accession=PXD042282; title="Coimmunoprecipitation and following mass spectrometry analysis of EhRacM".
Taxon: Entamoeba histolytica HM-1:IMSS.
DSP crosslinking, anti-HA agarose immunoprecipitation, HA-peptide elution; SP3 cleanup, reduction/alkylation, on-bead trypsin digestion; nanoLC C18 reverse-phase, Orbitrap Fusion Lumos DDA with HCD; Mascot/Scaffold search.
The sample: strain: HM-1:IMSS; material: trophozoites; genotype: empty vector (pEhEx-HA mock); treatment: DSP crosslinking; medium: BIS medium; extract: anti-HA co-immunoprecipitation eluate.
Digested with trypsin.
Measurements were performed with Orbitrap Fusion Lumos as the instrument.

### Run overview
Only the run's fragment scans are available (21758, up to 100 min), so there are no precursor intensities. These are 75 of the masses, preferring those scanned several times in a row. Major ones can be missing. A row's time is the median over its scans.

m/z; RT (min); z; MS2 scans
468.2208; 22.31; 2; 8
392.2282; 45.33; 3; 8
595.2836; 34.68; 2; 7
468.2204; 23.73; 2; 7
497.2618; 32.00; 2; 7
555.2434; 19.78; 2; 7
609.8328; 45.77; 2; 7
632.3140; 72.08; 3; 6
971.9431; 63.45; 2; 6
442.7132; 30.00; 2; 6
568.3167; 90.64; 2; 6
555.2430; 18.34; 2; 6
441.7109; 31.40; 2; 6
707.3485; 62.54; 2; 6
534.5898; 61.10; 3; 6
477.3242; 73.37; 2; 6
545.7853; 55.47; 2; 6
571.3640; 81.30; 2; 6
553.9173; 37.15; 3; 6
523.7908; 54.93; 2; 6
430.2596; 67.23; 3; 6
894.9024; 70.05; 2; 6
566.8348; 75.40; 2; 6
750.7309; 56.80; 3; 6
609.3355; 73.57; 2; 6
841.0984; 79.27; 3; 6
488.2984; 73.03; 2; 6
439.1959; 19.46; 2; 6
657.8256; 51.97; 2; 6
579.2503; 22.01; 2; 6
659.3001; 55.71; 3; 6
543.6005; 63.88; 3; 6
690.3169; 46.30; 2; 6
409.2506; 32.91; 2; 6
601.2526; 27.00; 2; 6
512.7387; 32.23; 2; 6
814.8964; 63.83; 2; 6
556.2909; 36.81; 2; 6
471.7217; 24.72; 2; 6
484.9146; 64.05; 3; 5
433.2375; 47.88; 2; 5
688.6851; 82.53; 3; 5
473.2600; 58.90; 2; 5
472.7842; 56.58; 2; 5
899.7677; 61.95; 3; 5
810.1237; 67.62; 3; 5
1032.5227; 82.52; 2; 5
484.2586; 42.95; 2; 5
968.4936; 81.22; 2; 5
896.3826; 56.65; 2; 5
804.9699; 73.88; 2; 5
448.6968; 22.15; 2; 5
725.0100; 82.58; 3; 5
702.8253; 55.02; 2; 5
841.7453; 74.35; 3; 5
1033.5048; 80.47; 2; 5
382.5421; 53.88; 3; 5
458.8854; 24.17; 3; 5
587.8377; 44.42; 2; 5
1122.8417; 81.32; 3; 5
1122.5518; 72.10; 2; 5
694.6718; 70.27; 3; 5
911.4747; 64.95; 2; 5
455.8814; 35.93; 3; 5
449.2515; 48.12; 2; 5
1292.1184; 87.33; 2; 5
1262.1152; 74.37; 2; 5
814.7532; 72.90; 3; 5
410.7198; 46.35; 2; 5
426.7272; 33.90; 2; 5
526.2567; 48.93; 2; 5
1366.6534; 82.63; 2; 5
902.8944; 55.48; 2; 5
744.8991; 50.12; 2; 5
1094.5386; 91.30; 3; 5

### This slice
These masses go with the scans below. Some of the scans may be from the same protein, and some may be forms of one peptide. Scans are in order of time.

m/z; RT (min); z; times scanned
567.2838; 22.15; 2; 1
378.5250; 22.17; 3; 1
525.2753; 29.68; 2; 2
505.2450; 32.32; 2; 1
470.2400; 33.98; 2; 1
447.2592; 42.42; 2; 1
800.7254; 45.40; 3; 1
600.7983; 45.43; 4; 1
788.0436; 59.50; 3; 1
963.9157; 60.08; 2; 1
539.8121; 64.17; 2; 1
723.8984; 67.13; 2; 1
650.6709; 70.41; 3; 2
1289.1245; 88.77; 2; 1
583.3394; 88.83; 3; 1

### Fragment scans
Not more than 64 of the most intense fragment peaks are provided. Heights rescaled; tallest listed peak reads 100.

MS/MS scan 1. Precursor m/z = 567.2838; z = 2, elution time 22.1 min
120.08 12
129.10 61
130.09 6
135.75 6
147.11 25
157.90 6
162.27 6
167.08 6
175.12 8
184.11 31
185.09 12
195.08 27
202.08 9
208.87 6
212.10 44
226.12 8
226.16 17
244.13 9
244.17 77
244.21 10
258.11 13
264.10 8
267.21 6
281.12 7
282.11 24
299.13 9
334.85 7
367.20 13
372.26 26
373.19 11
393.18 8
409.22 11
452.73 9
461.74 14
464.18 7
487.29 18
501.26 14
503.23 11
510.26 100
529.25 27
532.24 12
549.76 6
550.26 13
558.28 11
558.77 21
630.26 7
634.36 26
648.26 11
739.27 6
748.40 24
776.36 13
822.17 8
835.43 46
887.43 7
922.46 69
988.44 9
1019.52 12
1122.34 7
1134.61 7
Proposed peptide: NPSSNFDKPK (99%)
Assignments: 120.08: F immonium; 129.10: y1-H2O; 130.09: y1-NH3; 147.11: y1; 167.08: int. PS-H2O; 184.11: a2; 185.09: int. PS; 195.08: b2-NH3; 202.08: int. SN; 212.10: b2; 226.16: y2-H2O; 244.13: int. DK; 244.17: y2; 281.12: b3-H2O; 282.11: b3-NH3; 299.13: b3; 372.26: y3; 409.22: y7-H2O²⁺; 452.73: y8-H2O²⁺; 461.74: y8²⁺; 464.18: int. SNFD; 487.29: y4; 501.26: y9-H2O²⁺; 510.26: y9²⁺; 558.28: prec-H2O²⁺; 558.77: prec-NH3²⁺; 634.36: y5; 648.26: int. PSSNFD; 748.40: y6; 835.43: y7; 922.46: y8; 1019.52: y9

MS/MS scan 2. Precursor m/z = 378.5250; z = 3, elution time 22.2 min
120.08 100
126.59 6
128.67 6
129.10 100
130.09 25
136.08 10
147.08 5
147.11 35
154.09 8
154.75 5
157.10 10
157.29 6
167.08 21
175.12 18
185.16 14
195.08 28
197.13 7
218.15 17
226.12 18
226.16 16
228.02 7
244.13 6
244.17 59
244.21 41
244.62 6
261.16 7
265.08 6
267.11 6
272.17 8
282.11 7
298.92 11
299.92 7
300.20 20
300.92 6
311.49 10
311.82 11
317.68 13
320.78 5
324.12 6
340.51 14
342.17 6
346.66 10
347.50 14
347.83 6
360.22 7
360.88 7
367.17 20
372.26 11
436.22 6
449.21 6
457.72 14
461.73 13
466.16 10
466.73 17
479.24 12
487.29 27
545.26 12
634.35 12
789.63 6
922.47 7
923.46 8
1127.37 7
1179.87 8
Same neutral mass as scan 1, at another charge and at about the same time. The peaks in common include that scan's y1, y2, y3, y4, y5, y8 and y8²⁺.
Proposed peptide: NPSSNFDKPK (99%)
Assignments: 120.08: F immonium; 129.10: y1-H2O; 130.09: y1-NH3; 147.11: y1; 195.08: b2-NH3; 226.16: y2-H2O; 244.17: y2; 282.11: b3-NH3; 317.68: y5²⁺; 340.51: y9³⁺; 372.26: y3; 461.73: y8²⁺; 487.29: y4; 634.35: y5; 922.47: y8

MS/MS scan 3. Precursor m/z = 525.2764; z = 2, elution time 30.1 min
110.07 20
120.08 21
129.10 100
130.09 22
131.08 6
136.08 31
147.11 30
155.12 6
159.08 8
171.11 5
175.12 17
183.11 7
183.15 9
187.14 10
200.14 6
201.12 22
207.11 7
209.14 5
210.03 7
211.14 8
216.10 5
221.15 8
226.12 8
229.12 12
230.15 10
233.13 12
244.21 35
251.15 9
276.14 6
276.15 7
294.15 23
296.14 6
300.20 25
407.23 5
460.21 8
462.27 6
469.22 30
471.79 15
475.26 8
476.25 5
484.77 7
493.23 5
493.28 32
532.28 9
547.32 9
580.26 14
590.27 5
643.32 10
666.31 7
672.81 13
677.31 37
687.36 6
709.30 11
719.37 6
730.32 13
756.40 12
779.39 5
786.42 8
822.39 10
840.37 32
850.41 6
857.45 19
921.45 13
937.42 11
Proposed peptide: KAQEWIM(ox)K (99%)
Assignments: 129.10: y1-H2O; 130.09: y1-NH3; 147.11: y1; 183.11: b2-NH3; 200.14: b2; 230.15: y2-CH4SO; 276.14: y2-H2O; 294.15: y2; 300.20: a3; 407.23: y3; 493.28: prec-CH4SO²⁺; 643.32: b5; 756.40: b6; 786.42: y6-CH4SO; 850.41: y6; 857.45: y7-CH4SO; 921.45: y7

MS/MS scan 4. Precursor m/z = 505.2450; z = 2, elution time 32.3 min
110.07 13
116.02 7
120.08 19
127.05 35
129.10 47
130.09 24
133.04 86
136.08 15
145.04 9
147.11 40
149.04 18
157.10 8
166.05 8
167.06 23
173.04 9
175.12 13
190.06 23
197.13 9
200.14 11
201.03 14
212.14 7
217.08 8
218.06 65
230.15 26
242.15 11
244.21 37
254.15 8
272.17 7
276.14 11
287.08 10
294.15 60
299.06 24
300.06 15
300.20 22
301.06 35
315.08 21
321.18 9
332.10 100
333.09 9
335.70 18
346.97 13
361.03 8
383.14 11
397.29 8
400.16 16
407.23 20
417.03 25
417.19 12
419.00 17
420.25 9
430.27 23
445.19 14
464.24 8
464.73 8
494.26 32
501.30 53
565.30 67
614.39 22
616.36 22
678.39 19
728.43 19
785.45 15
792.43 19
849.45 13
Proposed peptide: C(cam)GNIASIM(ox)K (99%)
Assignments: 129.10: y1-H2O; 130.09: y1-NH3; 133.04: a1; 147.11: y1; 190.06: a2; 218.06: b2; 230.15: y2-CH4SO; 276.14: y2-H2O; 294.15: y2; 315.08: b3-NH3; 332.10: b3; 407.23: y3; 417.19: a4; 430.27: y4-CH4SO; 445.19: b4; 494.26: y4; 501.30: y5-CH4SO; 565.30: y5; 614.39: y6-CH4SO; 678.39: y6; 728.43: y7-CH4SO; 785.45: y8-CH4SO; 792.43: y7; 849.45: y8

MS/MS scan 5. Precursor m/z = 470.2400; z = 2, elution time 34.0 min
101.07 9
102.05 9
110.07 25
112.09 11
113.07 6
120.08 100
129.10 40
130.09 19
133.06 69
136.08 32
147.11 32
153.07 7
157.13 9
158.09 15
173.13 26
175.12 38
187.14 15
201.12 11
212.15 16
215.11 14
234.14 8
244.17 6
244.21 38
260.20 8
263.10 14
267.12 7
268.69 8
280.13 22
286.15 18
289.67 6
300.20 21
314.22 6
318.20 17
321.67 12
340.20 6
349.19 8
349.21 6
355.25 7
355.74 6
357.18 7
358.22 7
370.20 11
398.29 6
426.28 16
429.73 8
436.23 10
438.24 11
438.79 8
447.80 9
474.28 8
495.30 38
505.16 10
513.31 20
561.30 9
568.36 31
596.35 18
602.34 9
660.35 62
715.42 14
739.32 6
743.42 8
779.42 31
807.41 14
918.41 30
Proposed peptide: RVVASM(ox)FN (99%)
Assignments: 112.09: R-NH3 immonium; 120.08: F immonium; 133.06: y1; 263.10: y2-NH3; 280.13: y2; 321.67: b6-H2O²⁺; 355.25: b3; 398.29: a4; 426.28: b4; 438.24: prec-CH4SO²⁺; 495.30: b5-H2O; 513.31: b5; 596.35: b6-CH4SO; 660.35: b6; 743.42: b7-CH4SO; 779.42: a7; 807.41: b7

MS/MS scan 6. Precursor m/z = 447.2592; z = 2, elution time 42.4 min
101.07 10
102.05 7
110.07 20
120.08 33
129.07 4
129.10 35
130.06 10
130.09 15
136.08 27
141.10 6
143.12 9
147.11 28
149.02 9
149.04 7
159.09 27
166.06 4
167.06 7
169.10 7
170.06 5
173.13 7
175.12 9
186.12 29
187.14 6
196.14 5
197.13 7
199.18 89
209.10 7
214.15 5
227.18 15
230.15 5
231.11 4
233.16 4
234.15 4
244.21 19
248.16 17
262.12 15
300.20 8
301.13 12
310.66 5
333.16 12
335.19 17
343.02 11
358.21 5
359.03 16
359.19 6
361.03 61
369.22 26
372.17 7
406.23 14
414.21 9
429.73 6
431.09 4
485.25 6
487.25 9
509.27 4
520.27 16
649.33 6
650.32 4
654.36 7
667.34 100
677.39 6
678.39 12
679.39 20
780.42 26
Proposed peptide: IIFNASTK (99%)
Assignments: 120.08: F immonium; 129.10: y1-H2O; 130.09: y1-NH3; 147.11: y1; 199.18: a2; 227.18: b2; 230.15: y2-H2O; 248.16: y2; 262.12: int. FN; 333.16: int. FNA; 335.19: y3; 406.23: y4; 520.27: y5; 649.33: y6-H2O; 650.32: y6-NH3; 667.34: y6; 780.42: y7

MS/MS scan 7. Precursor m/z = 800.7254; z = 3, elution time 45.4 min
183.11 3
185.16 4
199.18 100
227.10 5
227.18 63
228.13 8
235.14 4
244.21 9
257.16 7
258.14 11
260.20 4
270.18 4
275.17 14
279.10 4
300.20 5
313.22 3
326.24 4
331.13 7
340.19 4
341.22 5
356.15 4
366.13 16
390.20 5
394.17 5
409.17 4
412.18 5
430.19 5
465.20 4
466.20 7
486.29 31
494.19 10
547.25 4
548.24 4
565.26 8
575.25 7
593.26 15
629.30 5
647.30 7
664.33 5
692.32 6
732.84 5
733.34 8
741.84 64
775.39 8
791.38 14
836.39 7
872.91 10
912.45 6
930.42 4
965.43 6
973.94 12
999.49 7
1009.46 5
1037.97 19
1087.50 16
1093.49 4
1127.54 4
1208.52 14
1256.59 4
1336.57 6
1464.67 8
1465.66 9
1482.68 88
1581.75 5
Proposed peptide: LIVGASDYVPEEQSHKEQDQK (99%)
Assignments: 199.18: a2; 227.10: int. PE; 227.18: b2; 228.13: int. VGA; 257.16: y2-H2O; 258.14: y2-NH3; 270.18: int. IVG; 275.17: y2; 279.10: int. DY; 326.24: b3; 331.13: int. GASD; 341.22: int. IVGA; 356.15: int. PEE; 366.13: int. SDY; 390.20: y3; 465.20: int. SDYV; 647.30: y5; 732.84: y12-H2O²⁺; 733.34: y12-NH3²⁺; 741.84: y12²⁺; 775.39: y6; 791.38: y13²⁺; 872.91: y14²⁺; 912.45: y7; 930.42: y15²⁺; 965.43: y16-NH3²⁺; 973.94: y16²⁺; 999.49: y8; 1009.46: y17²⁺; 1037.97: y18²⁺; 1087.50: y19²⁺; 1127.54: y9; 1256.59: y10; 1464.67: y12-H2O; 1465.66: y12-NH3; 1482.68: y12; 1581.75: y13

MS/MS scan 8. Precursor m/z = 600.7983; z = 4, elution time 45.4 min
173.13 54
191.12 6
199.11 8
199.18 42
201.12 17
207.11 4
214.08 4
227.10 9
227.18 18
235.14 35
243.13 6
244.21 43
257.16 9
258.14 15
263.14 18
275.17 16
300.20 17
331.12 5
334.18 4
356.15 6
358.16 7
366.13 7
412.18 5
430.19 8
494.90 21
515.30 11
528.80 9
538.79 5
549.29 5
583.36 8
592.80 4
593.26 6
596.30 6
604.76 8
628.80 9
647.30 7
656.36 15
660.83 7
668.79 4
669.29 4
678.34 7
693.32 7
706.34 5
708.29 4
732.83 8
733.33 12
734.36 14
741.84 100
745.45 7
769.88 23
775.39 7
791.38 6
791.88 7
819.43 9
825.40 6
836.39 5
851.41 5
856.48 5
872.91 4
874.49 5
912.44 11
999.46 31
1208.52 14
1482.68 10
Same neutral mass as scan 7, at another charge and at about the same time. Shared peaks include scan 7's b2, y2, y5, y6, y12, y12²⁺, y13²⁺ and y14²⁺.
Proposed peptide: LIVGASDYVPEEQSHKEQDQK (99%)
Assignments: 199.11: int. PE-CO; 199.18: a2; 227.10: int. PE; 227.18: b2; 235.14: int. YV-CO; 257.16: y2-H2O; 258.14: y2-NH3; 263.14: int. YV; 275.17: y2; 331.12: int. GASD; 356.15: int. PEE; 366.13: int. SDY; 494.90: y12³⁺; 628.80: y10²⁺; 647.30: y5; 656.36: b7; 693.32: y11²⁺; 708.29: int. PEEQSH; 732.83: y12-H2O²⁺; 733.33: y12-NH3²⁺; 741.84: y12²⁺; 775.39: y6; 791.38: y13²⁺; 791.88: y13²⁺+i; 819.43: b8; 872.91: y14²⁺; 1482.68: y12

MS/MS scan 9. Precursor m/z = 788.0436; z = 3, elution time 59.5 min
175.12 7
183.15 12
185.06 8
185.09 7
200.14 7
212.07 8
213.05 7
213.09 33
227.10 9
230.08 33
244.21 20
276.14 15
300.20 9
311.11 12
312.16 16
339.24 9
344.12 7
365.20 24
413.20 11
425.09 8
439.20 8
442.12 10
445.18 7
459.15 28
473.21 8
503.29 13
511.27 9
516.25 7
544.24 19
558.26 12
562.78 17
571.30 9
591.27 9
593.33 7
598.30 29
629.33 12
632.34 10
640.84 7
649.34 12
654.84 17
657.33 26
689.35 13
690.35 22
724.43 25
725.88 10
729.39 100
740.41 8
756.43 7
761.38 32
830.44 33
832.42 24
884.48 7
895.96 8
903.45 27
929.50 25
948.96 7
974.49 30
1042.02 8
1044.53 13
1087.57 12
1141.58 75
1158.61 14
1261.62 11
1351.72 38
Proposed peptide: unassigned
Part of the spectrum fits: DNNDIYM(ox)KPIPDVTPEIQSR (3+, m/z 787.72): 175.12: y1; 230.08: b2; 344.12: b3; 459.15: b4; 503.29: y4; 632.34: y5; 729.39: y6; 830.44: y7; 929.50: y8; 1044.53: y9; 1141.58: y10; 1351.72: y12

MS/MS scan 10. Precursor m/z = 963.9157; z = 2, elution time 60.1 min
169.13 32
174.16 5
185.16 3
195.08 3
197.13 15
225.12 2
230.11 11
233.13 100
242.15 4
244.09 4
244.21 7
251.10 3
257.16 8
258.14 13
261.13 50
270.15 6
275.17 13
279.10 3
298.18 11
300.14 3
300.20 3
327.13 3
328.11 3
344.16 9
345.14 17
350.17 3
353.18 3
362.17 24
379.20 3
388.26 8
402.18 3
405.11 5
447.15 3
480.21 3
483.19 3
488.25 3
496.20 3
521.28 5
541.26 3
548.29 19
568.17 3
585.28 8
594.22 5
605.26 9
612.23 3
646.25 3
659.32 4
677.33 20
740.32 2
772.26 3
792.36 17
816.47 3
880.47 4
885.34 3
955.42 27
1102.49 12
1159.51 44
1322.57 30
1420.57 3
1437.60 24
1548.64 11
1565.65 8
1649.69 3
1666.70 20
Proposed peptide: M(ox)ITQDYGFYDEC(cam)IQK (99%)
Assignments: 197.13: b2-CH4SO; 230.11: int. TQ; 233.13: a2; 242.15: int. IQ; 244.09: int. QD; 251.10: int. DY-CO; 257.16: y2-H2O; 258.14: y2-NH3; 261.13: b2; 275.17: y2; 279.10: int. DY; 298.18: b3-CH4SO; 327.13: int. TQD-H2O; 344.16: b3-H2O; 345.14: int. TQD; 362.17: b3; 388.26: y3; 402.18: int. C(cam)IQ; 405.11: int. DEC(cam); 483.19: int. DYGF; 541.26: b5-CH4SO; 548.29: y4; 568.17: int. YDEC(cam); 605.26: b5; 659.32: y5-H2O; 677.33: y5; 792.36: y6; 955.42: y7; 1102.49: y8; 1159.51: y9; 1322.57: y10; 1420.57: y11-NH3; 1437.60: y11; 1548.64: y12-NH3; 1565.65: y12; 1649.69: y13-NH3; 1666.70: y13

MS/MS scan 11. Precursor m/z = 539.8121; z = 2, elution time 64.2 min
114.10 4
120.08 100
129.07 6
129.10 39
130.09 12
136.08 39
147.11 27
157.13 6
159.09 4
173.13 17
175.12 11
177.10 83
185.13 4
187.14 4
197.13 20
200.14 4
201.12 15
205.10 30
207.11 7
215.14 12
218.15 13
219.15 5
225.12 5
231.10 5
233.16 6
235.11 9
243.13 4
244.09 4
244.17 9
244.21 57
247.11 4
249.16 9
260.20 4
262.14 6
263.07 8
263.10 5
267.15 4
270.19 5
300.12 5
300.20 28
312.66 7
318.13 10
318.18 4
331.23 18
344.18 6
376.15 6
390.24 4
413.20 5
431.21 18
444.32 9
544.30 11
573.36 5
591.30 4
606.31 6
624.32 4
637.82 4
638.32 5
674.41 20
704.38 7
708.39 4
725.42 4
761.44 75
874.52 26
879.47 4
Proposed peptide: GFISTEILAK (99%)
Assignments: 120.08: F immonium; 129.10: y1-H2O; 130.09: y1-NH3; 147.11: y1; 157.13: int. LA-CO; 177.10: a2; 185.13: int. LA; 200.14: y2-H2O; 201.12: y2-NH3; 205.10: b2; 215.14: int. EI-CO; 218.15: y2; 225.12: int. EI-H2O; 231.10: int. TE; 243.13: int. EI; 300.12: int. STE-H2O; 318.13: int. STE; 318.18: b3; 331.23: y3; 344.18: int. TEI; 431.21: int. ISTE; 444.32: y4; 573.36: y5; 674.41: y6; 761.44: y7; 874.52: y8

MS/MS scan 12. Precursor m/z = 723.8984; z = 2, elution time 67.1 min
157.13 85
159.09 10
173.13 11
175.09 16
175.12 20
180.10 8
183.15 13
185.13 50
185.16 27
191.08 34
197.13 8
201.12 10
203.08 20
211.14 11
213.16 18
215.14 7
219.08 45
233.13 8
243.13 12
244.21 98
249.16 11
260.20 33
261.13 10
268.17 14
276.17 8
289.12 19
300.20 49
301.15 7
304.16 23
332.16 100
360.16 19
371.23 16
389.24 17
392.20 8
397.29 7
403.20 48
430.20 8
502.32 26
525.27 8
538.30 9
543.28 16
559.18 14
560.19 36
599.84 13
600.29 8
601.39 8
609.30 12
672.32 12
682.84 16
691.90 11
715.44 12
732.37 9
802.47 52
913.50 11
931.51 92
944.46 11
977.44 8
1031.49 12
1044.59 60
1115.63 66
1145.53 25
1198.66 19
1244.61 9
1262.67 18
Proposed peptide: AIM(ox)ALESNVLEIK (99%)
Assignments: 157.13: a2; 185.13: b2; 185.16: int. VL-CO; 191.08: int. M(ox)A-CO; 213.16: int. VL; 215.14: int. LE-CO; 219.08: int. M(ox)A; 243.13: int. LE; 260.20: y2; 261.13: int. IM(ox); 268.17: b3-CH4SO; 301.15: int. SNV; 332.16: b3; 371.23: y3-H2O; 389.24: y3; 403.20: b4; 430.20: int. ESNV; 502.32: y4; 601.39: y5; 691.90: prec-CH4SO²⁺; 715.44: y6; 802.47: y7; 913.50: y8-H2O; 931.51: y8; 1044.59: y9; 1115.63: y10; 1198.66: y11-CH4SO; 1262.67: y11
Probable co-eluting peptide: MAVNSGYWSLYR (2+, m/z 723.85): 175.12: y1; 203.08: b2; 538.30: y4; 944.46: y7; 1031.49: y8; 1145.53: y9; 1244.61: y10

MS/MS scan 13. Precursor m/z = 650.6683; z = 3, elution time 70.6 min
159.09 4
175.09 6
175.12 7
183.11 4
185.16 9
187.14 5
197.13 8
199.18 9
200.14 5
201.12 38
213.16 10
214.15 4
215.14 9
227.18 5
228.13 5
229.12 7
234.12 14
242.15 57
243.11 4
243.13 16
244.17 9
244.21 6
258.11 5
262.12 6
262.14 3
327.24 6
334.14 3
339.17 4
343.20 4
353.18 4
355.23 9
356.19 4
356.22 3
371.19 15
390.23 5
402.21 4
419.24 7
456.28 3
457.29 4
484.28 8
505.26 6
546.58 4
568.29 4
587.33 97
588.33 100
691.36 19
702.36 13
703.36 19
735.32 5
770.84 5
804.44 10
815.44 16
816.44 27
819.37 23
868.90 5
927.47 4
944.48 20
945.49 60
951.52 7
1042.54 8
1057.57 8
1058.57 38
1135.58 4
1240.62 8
Proposed peptide: NFTLFDAVSDEEKPIPK (90%)
Assignments: 234.12: a2; 244.17: y2; 262.12: b2; 356.22: y6²⁺; 1042.54: y9
Probable co-eluting peptide: GAIIEIDPAPFR (2+, m/z 649.86): 175.12: y1; 242.15: b3; 355.23: b4; 419.24: y3; 484.28: b5; 587.33: y5; 702.36: y6; 815.44: y7; 944.48: y8; 1057.57: y9

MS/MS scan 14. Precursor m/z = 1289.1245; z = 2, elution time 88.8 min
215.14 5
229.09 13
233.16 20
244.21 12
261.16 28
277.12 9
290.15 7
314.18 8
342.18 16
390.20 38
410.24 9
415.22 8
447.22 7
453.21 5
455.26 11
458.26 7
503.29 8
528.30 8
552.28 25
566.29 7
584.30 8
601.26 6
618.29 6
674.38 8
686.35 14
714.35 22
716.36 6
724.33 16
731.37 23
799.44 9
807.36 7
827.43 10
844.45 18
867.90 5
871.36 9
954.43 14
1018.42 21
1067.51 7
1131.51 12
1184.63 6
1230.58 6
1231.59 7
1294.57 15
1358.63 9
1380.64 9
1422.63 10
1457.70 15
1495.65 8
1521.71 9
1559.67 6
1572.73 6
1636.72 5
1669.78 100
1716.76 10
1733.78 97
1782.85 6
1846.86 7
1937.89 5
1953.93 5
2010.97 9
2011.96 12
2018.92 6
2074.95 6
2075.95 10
Proposed peptide: LFEIGGNIPDVQYLFM(ox)GDYVDR (99%)
Assignments: 229.09: int. GGN; 233.16: a2; 261.16: b2; 277.12: int. FE; 290.15: y2; 342.18: int. IGGN; 390.20: b3; 447.22: int. FEIG; 503.29: b4; 552.28: y4; 714.35: b7-NH3; 716.36: int. PDVQYL; 724.33: y6; 731.37: b7; 807.36: y7-CH4SO; 827.43: b8-NH3; 844.45: b8; 871.36: y7; 954.43: y8-CH4SO; 1018.42: y8; 1067.51: y9-CH4SO; 1131.51: y9; 1230.58: y10-CH4SO; 1231.59: y10-CH4SO+i; 1294.57: y10; 1358.63: y11-CH4SO; 1422.63: y11; 1457.70: y12-CH4SO; 1521.71: y12; 1572.73: y13-CH4SO; 1636.72: y13; 1669.78: y14-CH4SO; 1716.76: y14-NH3; 1733.78: y14; 1846.86: y15; 1953.93: y17-CH4SO; 2074.95: y18; 2075.95: y18+i

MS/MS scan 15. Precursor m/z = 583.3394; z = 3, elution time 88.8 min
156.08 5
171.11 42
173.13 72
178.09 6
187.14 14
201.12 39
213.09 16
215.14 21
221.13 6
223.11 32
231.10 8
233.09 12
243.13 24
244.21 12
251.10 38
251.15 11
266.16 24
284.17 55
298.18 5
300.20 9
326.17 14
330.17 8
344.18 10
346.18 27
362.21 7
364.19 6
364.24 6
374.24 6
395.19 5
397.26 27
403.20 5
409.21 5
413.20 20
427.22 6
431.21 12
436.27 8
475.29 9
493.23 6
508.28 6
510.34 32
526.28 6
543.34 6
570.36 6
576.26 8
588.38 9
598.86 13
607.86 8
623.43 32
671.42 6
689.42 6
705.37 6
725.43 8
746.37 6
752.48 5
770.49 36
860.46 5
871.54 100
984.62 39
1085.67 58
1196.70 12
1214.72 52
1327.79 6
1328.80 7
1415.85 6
Proposed peptide: GIYSIETITFLLLHK (99%)
Assignments: 171.11: b2; 173.13: int. SI-CO; 187.14: int. TI-CO; 201.12: int. SI; 213.09: int. ET-H2O; 215.14: int. TI; 223.11: int. YS-CO; 231.10: int. ET; 233.09: int. YS-H2O; 243.13: int. IE; 251.10: int. YS; 251.15: int. LH; 266.16: y2-H2O; 284.17: y2; 326.17: int. IET-H2O; 330.17: int. SIE; 344.18: int. IET; 346.18: int. IYS-H2O; 362.21: int. ITF; 364.19: int. IYS; 364.24: int. LLH; 374.24: int. FLL; 397.26: y3; 403.20: b4-H2O; 431.21: int. SIET; 436.27: y7²⁺; 475.29: int. ITFL; 493.23: int. YSIE; 510.34: y4; 543.34: y9²⁺; 598.86: y10-H2O²⁺; 607.86: y10²⁺; 623.43: y5; 746.37: b7-H2O; 770.49: y6; 871.54: y7; 984.62: y8; 1085.67: y9; 1196.70: y10-H2O; 1214.72: y10; 1327.79: y11; 1328.80: y11+i

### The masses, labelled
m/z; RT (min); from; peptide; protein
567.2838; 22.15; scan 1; NPSSNFDKPK; Uncharacterized protein (C4LW65)
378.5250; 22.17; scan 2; NPSSNFDKPK; Uncharacterized protein (C4LW65)
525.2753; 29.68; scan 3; KAQEWIM(ox)K; Uncharacterized protein (C4LW65)
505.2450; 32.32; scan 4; C(cam)GNIASIM(ox)K; Serine/threonine-protein phosphatase (C4LY80)
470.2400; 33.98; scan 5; RVVASM(ox)FN; Serine/threonine-protein phosphatase (C4LY80)
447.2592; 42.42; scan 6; IIFNASTK; Uncharacterized protein (C4LW65)
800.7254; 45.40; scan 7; LIVGASDYVPEEQSHKEQDQK; Uncharacterized protein (C4LW65)
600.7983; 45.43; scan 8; LIVGASDYVPEEQSHKEQDQK; Uncharacterized protein (C4LW65)
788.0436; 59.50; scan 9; not assigned; -
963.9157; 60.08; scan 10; M(ox)ITQDYGFYDEC(cam)IQK; Serine/threonine-protein phosphatase (C4LY80)
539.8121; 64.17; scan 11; GFISTEILAK; Uncharacterized protein (C4LW65)
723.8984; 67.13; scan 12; AIM(ox)ALESNVLEIK; Serine/threonine-protein phosphatase (C4LY80)
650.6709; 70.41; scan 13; NFTLFDAVSDEEKPIPK; Serine/threonine-protein phosphatase (C4LY80)
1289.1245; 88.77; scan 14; LFEIGGNIPDVQYLFM(ox)GDYVDR; Serine/threonine-protein phosphatase (C4LY80)
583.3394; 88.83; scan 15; GIYSIETITFLLLHK; Serine/threonine-protein phosphatase (C4LY80)

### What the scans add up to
- Scans 1, 2, 3, 6, 7, 8 and 11: 5 peptides of Uncharacterized protein (EHI_142210, C4LW65). These scans cover residues 13-22, 42-62, 119-128, 151-158 and 191-198 of its 209 residues.
- Scans 4, 5, 10, 12, 13, 14 and 15: 7 peptides of Serine/threonine-protein phosphatase (EHI_051890, C4LY80). These scans cover residues 30-42, 61-97, 115-129, 264-272 and 280-304 of its 304 residues.